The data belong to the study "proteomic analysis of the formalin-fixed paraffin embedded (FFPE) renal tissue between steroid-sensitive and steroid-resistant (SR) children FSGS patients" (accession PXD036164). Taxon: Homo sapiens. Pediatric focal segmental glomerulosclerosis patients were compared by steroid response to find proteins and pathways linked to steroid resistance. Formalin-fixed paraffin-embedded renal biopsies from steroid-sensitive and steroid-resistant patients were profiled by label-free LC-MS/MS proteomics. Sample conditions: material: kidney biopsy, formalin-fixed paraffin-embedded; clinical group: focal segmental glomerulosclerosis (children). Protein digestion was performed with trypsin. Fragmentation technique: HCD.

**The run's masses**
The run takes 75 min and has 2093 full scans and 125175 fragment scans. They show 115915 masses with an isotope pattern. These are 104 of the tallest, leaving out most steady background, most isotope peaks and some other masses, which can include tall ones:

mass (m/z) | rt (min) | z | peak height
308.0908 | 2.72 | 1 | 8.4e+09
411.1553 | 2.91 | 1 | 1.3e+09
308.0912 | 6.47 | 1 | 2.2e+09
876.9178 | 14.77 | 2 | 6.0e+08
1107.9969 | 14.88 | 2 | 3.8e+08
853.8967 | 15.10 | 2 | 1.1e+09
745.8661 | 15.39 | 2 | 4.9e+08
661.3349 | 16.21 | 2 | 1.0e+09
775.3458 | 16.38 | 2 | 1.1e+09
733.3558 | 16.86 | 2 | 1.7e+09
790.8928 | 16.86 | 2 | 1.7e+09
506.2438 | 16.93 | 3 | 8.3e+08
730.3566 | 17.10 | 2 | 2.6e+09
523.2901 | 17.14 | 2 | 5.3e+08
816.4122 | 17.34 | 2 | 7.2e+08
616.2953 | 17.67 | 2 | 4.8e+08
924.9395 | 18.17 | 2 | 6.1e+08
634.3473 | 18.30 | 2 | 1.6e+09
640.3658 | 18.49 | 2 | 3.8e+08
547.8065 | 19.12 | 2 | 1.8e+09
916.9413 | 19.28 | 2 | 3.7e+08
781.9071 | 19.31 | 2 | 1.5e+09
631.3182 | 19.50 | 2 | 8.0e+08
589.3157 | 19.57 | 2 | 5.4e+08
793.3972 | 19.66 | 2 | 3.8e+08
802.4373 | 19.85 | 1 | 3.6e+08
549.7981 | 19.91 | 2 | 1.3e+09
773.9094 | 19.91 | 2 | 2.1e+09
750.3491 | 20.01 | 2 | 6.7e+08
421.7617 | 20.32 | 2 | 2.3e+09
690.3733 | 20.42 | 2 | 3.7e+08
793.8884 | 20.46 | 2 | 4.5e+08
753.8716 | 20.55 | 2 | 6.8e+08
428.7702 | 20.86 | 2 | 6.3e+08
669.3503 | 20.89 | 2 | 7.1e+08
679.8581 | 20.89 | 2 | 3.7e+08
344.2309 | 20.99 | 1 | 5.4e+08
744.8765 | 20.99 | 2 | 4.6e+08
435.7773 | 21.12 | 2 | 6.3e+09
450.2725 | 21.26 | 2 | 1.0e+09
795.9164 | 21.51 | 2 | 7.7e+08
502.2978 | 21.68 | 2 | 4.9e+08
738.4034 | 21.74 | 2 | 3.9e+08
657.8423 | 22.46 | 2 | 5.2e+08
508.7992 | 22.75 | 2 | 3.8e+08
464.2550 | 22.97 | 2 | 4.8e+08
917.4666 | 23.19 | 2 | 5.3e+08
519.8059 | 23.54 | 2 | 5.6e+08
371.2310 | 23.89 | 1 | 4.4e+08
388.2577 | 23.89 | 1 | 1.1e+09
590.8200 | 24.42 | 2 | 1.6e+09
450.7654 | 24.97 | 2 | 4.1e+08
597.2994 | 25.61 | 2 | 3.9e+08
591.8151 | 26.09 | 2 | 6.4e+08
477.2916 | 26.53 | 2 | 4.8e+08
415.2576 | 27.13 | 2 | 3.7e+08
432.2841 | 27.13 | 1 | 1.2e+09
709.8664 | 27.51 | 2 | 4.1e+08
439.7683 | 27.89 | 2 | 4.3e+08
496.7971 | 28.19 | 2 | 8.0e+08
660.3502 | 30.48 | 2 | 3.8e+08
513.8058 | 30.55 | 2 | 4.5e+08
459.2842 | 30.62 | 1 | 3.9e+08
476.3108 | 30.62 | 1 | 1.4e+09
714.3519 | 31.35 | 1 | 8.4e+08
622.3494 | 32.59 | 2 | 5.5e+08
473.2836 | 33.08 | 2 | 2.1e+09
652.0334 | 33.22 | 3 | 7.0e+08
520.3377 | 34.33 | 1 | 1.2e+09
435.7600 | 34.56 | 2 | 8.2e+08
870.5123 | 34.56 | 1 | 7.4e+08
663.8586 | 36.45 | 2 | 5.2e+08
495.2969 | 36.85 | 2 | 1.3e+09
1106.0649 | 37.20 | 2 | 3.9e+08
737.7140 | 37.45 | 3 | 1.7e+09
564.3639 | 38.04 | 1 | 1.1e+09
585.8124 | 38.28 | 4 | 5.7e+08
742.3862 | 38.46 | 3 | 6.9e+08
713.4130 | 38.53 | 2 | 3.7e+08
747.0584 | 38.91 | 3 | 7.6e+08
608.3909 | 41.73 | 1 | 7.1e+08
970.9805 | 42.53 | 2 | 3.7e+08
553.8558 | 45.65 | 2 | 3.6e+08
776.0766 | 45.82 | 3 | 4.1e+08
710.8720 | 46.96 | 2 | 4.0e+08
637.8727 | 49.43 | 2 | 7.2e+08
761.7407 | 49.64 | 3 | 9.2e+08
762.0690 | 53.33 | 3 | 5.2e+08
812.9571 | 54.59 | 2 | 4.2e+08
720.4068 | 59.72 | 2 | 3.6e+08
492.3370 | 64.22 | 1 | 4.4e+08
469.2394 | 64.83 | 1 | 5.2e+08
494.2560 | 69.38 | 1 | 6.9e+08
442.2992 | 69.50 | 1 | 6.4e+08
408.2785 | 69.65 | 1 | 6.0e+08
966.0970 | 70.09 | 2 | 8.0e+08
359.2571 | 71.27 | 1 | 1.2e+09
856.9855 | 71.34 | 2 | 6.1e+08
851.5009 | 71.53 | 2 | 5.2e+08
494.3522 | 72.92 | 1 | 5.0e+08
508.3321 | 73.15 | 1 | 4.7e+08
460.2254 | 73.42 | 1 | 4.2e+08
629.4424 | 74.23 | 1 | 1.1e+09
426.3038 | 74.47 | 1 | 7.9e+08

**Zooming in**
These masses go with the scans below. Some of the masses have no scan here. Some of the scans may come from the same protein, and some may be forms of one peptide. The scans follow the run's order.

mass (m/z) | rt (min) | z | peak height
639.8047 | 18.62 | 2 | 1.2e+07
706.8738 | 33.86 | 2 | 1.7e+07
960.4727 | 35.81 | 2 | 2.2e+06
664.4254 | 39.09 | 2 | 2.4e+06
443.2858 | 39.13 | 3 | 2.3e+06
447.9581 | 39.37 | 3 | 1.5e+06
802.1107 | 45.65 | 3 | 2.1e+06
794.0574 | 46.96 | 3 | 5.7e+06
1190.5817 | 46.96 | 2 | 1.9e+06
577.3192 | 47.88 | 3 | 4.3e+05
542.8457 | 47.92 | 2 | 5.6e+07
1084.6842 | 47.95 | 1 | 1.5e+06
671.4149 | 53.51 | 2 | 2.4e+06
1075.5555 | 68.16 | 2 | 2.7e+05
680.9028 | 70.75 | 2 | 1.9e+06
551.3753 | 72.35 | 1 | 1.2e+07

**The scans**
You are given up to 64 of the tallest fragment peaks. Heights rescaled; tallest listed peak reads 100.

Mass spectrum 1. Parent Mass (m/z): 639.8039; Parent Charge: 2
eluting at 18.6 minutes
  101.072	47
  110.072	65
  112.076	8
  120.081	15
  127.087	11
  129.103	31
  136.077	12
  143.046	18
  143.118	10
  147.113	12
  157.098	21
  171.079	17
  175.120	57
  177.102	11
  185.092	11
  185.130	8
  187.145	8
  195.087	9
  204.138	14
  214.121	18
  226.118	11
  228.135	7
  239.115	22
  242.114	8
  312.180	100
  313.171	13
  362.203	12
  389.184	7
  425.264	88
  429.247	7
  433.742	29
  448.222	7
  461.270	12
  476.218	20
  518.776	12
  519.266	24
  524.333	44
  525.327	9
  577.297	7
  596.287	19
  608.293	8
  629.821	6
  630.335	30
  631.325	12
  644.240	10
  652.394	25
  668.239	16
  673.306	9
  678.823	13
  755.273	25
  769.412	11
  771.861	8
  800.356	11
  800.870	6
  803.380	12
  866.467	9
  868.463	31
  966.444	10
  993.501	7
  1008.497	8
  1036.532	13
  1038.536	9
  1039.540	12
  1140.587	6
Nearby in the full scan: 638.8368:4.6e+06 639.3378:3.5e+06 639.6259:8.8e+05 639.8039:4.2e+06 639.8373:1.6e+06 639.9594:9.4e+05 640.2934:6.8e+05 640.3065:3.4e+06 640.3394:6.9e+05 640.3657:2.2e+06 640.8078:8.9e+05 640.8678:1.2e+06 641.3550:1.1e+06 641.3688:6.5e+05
Proposed peptide: SPQYC[+47.9847]QVIHR [strong]
Assignments:
  312.180 y2
  425.264 y3
  110.072 imm. H
  175.120 y1
  101.072 imm. Q
  524.333 y4
  652.394 y5
  755.273 b6
  157.098 a2
  476.218 b4
  596.287 y9 2+
  668.239 internal PQYC[+47.9847]Q
  803.380 y6
  136.077 imm. Y
  226.118 internal PQ
  185.092 b2
  966.444 y7
  448.222 a4
  228.135 internal QV
  389.184 internal PQY

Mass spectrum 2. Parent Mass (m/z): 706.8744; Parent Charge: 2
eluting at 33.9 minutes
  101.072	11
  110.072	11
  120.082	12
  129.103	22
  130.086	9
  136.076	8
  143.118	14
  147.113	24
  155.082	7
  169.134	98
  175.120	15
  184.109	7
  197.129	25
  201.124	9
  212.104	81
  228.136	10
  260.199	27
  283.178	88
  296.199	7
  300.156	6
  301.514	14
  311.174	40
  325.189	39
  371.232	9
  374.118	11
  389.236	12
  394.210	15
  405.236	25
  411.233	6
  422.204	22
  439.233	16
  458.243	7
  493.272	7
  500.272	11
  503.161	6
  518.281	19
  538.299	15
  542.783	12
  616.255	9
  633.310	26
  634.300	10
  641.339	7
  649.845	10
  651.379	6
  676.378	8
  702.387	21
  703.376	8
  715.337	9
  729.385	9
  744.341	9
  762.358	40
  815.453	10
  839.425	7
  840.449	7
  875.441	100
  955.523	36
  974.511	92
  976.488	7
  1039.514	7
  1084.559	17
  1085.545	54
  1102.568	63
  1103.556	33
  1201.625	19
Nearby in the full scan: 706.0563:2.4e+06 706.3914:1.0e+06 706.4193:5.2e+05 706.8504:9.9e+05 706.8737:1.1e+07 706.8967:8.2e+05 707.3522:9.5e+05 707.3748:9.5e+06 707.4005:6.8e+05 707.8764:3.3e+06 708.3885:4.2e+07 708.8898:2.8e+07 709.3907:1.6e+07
Proposed peptide: GGPVQVLEDEELK [very strong]
Assignments:
  875.441 y7
  169.134 internal PV-CO
  974.511 y8
  283.178 a4
  212.104 b3
  1102.568 y9
  1085.545 y9-NH3
  762.358 y6
  311.174 b4
  325.189 internal PVQ
  260.199 y2
  633.310 y5
  197.129 internal PV
  147.113 y1
  129.103 y1-H2O
  422.204 b5-NH3
  518.281 y4
  1201.625 y10
  1084.559 y9-H2O
  439.233 b5
  538.299 b6
  389.236 y3
  542.783 y9-H2O 2+
  500.272 y4-H2O
  374.118 internal EDE
  101.072 imm. Q
  649.845 y11 2+
  228.136 internal VQ
  371.232 y3-H2O
  130.086 y1-NH3
  744.341 y6-H2O
  184.109 a3
  641.339 y11-NH3 2+
  155.082 internal GP
  503.161 internal EDEE
  651.379 b7

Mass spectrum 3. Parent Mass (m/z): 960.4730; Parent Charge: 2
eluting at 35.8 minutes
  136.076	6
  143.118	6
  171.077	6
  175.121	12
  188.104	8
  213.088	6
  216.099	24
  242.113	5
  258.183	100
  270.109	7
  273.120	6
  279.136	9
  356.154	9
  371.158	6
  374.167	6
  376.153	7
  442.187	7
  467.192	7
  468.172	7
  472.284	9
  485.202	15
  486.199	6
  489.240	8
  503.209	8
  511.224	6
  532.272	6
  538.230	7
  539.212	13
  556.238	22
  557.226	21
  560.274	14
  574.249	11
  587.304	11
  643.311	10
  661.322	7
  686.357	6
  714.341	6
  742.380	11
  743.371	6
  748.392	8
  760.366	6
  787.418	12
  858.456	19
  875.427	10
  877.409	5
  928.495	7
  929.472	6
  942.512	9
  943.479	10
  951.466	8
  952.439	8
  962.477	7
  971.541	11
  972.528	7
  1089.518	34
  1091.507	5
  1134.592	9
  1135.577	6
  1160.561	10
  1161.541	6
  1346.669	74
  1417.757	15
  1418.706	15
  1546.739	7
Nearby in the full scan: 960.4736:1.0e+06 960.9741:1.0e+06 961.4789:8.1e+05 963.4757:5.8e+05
Proposed peptide: unidentified

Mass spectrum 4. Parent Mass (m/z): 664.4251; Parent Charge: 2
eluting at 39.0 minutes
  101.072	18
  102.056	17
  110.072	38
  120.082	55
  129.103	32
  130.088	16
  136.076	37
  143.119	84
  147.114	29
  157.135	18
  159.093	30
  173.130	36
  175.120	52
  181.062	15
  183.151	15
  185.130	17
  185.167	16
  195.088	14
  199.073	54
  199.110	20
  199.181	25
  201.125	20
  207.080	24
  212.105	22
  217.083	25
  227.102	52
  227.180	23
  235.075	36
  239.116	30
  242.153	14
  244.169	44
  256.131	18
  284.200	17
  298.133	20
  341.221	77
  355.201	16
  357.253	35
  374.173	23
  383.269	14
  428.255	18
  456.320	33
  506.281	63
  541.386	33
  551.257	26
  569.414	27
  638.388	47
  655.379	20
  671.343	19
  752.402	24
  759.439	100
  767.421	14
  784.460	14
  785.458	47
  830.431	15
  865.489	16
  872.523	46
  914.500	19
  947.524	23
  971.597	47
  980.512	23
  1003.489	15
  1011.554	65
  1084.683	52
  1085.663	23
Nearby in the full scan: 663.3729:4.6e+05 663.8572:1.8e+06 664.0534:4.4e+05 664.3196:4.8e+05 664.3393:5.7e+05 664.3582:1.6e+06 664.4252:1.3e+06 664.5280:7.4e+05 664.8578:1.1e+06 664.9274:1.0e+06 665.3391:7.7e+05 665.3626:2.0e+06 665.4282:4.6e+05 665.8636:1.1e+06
Proposed peptide: TK[+14.0157]LVLPSLISSR [weak]
Assignments:
  759.439 y7
  1084.683 y10
  175.120 y1
  971.597 y9
  872.523 y8
  244.169 b2
  357.253 b3
  456.320 b4
  569.414 b5
  428.255 y8-NH3 2+

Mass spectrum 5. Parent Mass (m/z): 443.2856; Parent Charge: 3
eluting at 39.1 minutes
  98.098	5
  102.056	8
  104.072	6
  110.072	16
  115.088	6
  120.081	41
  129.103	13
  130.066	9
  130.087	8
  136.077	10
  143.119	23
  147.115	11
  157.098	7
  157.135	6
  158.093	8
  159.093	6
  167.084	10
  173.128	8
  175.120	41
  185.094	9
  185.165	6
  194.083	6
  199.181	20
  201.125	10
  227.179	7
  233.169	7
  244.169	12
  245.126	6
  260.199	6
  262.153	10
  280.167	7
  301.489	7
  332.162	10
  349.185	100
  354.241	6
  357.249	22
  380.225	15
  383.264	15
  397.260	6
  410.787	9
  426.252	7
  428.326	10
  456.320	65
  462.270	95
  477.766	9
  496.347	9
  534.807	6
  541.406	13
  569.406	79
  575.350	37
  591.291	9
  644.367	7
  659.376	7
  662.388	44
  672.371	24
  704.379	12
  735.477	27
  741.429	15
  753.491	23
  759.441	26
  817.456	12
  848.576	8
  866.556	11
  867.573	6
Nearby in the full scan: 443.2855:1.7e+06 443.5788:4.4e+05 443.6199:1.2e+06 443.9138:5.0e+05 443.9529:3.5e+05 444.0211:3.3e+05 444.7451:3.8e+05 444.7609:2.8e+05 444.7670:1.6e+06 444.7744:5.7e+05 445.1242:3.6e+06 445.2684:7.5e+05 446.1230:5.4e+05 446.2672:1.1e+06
Proposed peptide: TK[+14.0157]LVLPSLISSR [strong]
Assignments:
  349.185 y3
  462.270 y4
  569.406 b5
  456.320 b4
  662.388 y6
  175.120 y1
  575.350 y5
  735.477 b7-H2O
  759.441 y7
  753.491 b7
  357.249 b3
  199.181 internal LI-CO
  380.225 y7 2+
  741.429 y7-H2O
  541.406 a5
  244.169 b2
  167.084 internal PS-H2O
  201.125 internal SL
  428.326 a4
  262.153 y2
  332.162 y3-NH3
  185.094 internal PS
  173.128 internal SL-CO
  158.093 y1-NH3
  157.098 internal PS-CO
  227.179 internal LI
  245.126 y2-NH3

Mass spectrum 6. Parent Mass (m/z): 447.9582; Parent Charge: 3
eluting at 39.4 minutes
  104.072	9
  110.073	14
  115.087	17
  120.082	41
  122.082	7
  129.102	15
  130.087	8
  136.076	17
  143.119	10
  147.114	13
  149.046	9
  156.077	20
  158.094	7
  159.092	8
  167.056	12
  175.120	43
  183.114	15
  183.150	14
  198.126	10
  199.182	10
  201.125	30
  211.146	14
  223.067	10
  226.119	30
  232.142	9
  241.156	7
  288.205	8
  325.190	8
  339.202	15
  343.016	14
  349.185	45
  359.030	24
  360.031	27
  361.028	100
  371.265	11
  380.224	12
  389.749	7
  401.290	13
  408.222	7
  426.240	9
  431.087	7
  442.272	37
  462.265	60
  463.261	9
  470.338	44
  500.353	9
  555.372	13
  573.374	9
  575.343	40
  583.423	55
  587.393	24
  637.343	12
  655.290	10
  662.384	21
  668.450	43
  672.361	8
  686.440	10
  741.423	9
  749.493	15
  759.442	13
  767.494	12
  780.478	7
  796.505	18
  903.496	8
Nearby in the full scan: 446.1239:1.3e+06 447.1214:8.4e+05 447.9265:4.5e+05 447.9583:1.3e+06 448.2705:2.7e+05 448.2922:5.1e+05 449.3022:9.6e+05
Relative to scan 5, this peptide measures about 14.02 Da heavier. The peaks in common include scan 5's y1, y3, y4, y5, y6, y7 and y7 2+. Moved by the same mass: that scan's b3 to 371.265, b4 to 470.338, b5 to 583.423, b7 to 767.494.
Proposed peptide: TK[+28.0313]LVLPSLISSR [strong]
Assignments:
  462.265 y4
  583.423 b5
  349.185 y3
  470.338 b4
  175.120 y1
  575.343 y5
  442.272 precursor-NH3 3+
  662.384 y6
  749.493 b7-H2O
  759.442 y7
  767.494 b7
  380.224 y7 2+
  371.265 b3
  741.423 y7-H2O
  241.156 b2-NH3
  158.094 y1-NH3

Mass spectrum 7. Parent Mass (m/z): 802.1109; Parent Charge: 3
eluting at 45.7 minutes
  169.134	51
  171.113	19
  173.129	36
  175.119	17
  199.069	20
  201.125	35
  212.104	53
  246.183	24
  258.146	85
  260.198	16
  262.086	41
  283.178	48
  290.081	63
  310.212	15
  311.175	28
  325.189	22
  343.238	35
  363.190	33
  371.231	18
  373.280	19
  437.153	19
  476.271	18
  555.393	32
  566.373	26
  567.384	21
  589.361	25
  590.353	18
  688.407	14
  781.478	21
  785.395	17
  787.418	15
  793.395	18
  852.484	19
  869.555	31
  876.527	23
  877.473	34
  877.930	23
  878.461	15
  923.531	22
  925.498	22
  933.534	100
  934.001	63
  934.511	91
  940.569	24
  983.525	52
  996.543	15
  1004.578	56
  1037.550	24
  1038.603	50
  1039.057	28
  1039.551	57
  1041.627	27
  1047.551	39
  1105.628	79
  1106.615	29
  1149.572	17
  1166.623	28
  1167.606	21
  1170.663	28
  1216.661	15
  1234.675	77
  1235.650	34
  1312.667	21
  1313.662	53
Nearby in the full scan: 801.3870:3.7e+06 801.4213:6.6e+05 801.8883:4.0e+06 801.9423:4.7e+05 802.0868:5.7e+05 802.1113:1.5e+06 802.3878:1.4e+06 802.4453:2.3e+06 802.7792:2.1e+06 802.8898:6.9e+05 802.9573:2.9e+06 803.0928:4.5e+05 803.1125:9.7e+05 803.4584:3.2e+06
Proposed peptide: GGPVQVLEDEELK[+14.0157]SQPEPLVVK [very weak]; else GGPVQVLEDEE[+14.0157]LKSQPEPLVVK [very weak]; else GGPVQVLE[+14.0157]DEELKSQPEPLVVK [very weak]; else GGPVQVLEDE[+14.0157]ELKSQPEPLVVK [very weak]
The peaks do not settle the modification site.
Assignments for the leading candidate:
  934.511 y16 2+ iso1
  934.001 y16 2+
  1039.551 y18-NH3 2+ iso1
  212.104 b3
  983.525 y17 2+
  283.178 a4
  1047.551 y18 2+
  173.129 y3 2+
  343.238 internal LK[+14.0157]S
  877.473 y15 2+
  555.393 y5
  311.175 b4
  1039.057 y18-NH3 2+
  246.183 y2
  925.498 y16-NH3 2+
  325.189 internal PVQ
  781.478 y7
  310.212 internal PLV

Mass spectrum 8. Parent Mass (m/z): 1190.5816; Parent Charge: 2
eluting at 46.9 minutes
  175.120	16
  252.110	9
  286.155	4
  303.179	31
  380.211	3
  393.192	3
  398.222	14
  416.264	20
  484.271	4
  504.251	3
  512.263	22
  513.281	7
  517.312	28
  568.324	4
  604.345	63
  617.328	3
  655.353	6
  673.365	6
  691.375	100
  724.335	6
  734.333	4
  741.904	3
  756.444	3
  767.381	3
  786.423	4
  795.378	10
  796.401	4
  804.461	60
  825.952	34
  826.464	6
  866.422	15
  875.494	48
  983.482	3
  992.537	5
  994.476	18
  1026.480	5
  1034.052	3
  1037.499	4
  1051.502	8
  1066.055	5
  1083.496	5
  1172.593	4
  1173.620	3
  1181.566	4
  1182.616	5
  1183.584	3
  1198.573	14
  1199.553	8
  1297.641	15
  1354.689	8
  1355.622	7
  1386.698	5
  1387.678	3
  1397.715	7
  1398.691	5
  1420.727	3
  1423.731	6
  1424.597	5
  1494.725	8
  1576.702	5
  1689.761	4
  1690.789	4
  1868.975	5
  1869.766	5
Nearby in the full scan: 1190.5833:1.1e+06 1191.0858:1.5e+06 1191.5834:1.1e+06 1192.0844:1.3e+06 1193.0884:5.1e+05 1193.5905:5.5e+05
Proposed peptide: FLHNPDAAQGFVGC[+47.9847]ALSSTIQR [strong]
Assignments:
  691.375 y6
  604.345 y5
  804.461 y7
  875.494 y8
  303.179 y2
  517.312 y4
  512.263 b4
  416.264 y3
  994.476 b9
  175.120 y1
  866.422 b8
  1297.641 b12
  398.222 b3
  1198.573 b11
  795.378 b7
  252.110 internal HN
  1051.502 b10
  724.335 b6
  673.365 y6-H2O
  1576.702 b15
  1026.480 y9
  1181.566 precursor-H2O 2+
  1689.761 b16
  286.155 y2-NH3
  484.271 a4
  380.211 b3-H2O

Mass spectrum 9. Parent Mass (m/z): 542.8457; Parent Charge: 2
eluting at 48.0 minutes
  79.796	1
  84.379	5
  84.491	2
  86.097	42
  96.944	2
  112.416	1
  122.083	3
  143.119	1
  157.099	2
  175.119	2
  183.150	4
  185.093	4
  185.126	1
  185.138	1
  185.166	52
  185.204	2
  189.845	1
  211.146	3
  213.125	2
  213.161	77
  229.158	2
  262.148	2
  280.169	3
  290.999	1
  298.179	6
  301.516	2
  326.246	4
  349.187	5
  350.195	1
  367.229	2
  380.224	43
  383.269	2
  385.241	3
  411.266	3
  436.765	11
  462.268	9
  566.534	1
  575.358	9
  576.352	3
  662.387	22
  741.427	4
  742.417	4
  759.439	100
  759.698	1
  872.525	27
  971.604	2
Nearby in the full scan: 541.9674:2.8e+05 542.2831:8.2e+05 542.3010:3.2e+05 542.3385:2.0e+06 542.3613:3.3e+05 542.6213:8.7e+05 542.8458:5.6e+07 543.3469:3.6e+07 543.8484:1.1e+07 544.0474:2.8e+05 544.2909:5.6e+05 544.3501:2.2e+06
Compared with scan 5, this peptide measures about 243.16 Da lighter. Shared peaks include that scan's y1, y3, y4, y5, y6, y7 and y7 2+. Shifted by that mass: scan 5's b4 to 213.161 (b2 here), b5 to 326.246 (b3 here).
Proposed peptide: LVLPSLISSR [very strong]
Assignments:
  759.439 y7
  213.161 b2
  185.166 a2
  380.224 y7 2+
  86.097 imm. L/I
  872.525 y8
  662.387 y6
  436.765 y8 2+
  575.358 y5
  462.268 y4
  298.179 internal LPS
  349.187 y3
  326.246 b3
  742.417 y7-NH3
  185.093 internal PS
  183.150 internal LP-CO
  741.427 y7-H2O
  280.169 internal LPS-H2O
  211.146 internal LP
  971.604 y9
  175.119 y1
  157.099 internal PS-CO

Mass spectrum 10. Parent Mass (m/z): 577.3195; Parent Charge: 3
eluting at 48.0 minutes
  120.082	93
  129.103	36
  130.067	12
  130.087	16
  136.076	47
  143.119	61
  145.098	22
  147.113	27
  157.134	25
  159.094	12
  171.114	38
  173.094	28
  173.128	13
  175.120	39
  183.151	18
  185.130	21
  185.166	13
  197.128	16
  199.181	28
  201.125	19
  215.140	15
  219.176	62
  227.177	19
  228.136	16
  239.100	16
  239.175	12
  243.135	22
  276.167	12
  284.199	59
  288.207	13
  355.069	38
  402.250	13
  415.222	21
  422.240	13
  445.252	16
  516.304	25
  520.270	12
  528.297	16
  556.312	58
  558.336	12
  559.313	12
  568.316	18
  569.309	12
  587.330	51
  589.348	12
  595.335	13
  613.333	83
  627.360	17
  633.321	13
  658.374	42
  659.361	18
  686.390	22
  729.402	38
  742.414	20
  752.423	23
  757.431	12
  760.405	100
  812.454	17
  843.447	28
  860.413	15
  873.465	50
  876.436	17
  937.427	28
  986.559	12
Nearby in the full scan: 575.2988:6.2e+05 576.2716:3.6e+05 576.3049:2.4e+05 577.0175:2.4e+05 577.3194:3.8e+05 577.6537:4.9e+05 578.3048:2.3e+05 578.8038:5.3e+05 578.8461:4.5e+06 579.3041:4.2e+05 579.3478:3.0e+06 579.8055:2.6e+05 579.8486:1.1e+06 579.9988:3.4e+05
Proposed peptide: TAIEIVVQM[+15.9949]AAANGIGR [very strong]
Assignments:
  587.330 y6
  658.374 y7
  175.120 y1
  729.402 y8
  173.094 b2
  145.098 a2
  415.222 b4
  627.360 b6
  876.436 y9
  528.297 b5
  402.250 y4

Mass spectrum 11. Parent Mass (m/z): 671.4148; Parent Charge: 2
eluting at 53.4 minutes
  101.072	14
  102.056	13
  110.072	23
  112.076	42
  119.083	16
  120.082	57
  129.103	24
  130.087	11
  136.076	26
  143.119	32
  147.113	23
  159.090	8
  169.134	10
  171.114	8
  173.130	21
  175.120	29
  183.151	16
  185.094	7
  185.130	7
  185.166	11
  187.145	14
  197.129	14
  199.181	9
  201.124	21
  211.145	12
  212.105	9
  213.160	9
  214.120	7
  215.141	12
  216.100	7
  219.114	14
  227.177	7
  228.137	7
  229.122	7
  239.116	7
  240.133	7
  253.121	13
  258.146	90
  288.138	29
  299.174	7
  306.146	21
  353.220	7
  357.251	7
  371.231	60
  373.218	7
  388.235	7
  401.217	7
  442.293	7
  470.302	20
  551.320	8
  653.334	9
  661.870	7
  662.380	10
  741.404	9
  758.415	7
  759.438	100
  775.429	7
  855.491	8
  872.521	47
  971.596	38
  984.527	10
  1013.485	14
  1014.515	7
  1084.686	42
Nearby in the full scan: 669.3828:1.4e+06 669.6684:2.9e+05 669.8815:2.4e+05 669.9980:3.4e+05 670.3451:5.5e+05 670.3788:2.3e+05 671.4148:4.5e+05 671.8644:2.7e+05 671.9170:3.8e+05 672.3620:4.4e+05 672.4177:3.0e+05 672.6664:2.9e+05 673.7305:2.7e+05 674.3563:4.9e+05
Same neutral mass as scan 6, in a different charge state, but 14 min later. A modification may sit on another residue here, which would move the fragments between the two sites. The peaks in common include that scan's y1, y6 and y7.
Proposed peptide: TK[+27.9949]LVLPSLISSR [moderate]; else [+27.9949]-TKLVLPSLISSR [very weak]
The peaks do not settle the modification site.
Assignments for the leading candidate:
  759.438 y7
  258.146 b2
  371.231 b3
  872.521 y8
  1084.686 y10
  971.596 y9
  175.120 y1
  470.302 b4
  662.380 y6
  855.491 y8-NH3
  353.220 b3-H2O
  240.133 b2-H2O

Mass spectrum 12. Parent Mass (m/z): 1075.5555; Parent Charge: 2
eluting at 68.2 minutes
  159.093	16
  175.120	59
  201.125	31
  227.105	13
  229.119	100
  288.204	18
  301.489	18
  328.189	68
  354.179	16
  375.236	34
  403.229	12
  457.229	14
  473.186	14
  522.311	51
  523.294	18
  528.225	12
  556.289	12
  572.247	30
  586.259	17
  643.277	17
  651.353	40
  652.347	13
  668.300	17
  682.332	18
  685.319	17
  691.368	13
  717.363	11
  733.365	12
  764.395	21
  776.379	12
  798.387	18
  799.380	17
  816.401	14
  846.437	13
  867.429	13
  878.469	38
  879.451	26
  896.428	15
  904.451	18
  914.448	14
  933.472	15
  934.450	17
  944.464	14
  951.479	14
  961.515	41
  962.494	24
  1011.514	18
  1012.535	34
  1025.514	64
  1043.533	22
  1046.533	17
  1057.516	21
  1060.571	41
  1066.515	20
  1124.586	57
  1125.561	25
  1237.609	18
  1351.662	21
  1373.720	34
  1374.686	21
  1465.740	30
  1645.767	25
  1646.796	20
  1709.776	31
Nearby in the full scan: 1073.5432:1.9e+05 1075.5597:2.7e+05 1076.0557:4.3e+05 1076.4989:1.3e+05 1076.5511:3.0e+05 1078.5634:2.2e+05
Proposed peptide: VEVLDENNLVM[+15.9949]NLEFSIR [very strong]
Assignments:
  229.119 b2
  328.189 b3
  1025.514 y8
  175.120 y1
  1124.586 y9
  522.311 y4
  961.515 y8-CH4SO
  651.353 y5
  878.469 y7
  375.236 y3
  201.125 a2
  1465.740 y12
  1125.561 b10
  288.204 y2
  799.380 b7
  457.229 internal EVLD
  556.289 b5
  733.365 y12 2+

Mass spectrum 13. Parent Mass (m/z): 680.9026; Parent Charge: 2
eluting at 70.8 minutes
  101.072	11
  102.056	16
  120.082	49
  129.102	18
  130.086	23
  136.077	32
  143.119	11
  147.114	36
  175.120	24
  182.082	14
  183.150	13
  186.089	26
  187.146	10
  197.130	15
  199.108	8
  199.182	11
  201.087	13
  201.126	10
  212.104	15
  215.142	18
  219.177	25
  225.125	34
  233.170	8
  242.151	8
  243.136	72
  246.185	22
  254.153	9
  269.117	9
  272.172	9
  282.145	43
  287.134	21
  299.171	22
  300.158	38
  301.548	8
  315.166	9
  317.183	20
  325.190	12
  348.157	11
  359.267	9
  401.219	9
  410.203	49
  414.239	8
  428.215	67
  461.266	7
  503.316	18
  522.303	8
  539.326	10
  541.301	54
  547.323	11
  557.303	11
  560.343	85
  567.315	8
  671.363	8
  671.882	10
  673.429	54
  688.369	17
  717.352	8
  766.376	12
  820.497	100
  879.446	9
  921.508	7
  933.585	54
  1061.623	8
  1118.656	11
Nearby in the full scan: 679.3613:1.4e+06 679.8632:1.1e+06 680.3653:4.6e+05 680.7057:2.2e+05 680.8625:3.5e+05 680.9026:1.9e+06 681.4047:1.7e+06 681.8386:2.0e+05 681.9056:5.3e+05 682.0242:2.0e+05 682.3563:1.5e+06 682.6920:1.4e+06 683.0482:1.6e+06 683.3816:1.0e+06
Proposed peptide: [+27.9949]-LTGQLFLGGSIVK [strong]
Assignments:
  820.497 y8
  560.343 y6
  243.136 b2
  428.215 b4
  673.429 y7
  933.585 y9
  541.301 b5
  120.082 imm. F
  410.203 b4-H2O
  282.145 b3-H2O
  300.158 b3
  147.114 y1
  225.125 b2-H2O
  186.089 internal GQ
  130.086 y1-NH3
  246.185 y2
  299.171 internal GQL
  287.134 internal TGQ
  503.316 y5
  215.142 a2
  129.102 y1-H2O
  688.369 b6
  101.072 imm. Q
  1118.656 y11
  201.126 internal SI
  359.267 y3
  315.166 internal LGGS
  242.151 internal QL

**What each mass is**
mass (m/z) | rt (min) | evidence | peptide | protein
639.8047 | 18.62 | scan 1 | SPQYC[+47.9847]QVIHR | SELENBP1
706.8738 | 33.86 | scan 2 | GGPVQVLEDEELK | SELENBP1
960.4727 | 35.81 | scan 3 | unassigned | -
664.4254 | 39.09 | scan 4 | TK[+14.0157]LVLPSLISSR (only a guess) | SELENBP1, if the peptide is right
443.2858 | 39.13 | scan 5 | TK[+14.0157]LVLPSLISSR | SELENBP1
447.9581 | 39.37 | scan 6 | TK[+28.0313]LVLPSLISSR | SELENBP1
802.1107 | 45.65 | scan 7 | GGPVQVLEDEELK[+14.0157]SQPEPLVVK (only a guess) | SELENBP1, if the peptide is right
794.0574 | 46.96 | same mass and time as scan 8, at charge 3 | FLHNPDAAQGFVGC[+47.9847]ALSSTIQR | SELENBP1
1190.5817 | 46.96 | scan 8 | FLHNPDAAQGFVGC[+47.9847]ALSSTIQR | SELENBP1
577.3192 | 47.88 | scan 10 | TAIEIVVQM[+15.9949]AAANGIGR | PGM5
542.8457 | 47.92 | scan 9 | LVLPSLISSR | SELENBP1
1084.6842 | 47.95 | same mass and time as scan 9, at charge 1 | LVLPSLISSR | SELENBP1
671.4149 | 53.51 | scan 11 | TK[+27.9949]LVLPSLISSR (site uncertain) | SELENBP1
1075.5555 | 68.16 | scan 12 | VEVLDENNLVM[+15.9949]NLEFSIR | SPP2
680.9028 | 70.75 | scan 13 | [+27.9949]-LTGQLFLGGSIVK | SELENBP1
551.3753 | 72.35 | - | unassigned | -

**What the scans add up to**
- Scans 1, 2, 5, 6, 8, 9, 11 and 13: 6 peptides of Methanethiol oxidase (SELENBP1, Q13228). These scans cover residues 53-62, 92-103, 255-276 and 345-370 of its 472 residues. Scans 4 and 7 may belong here too.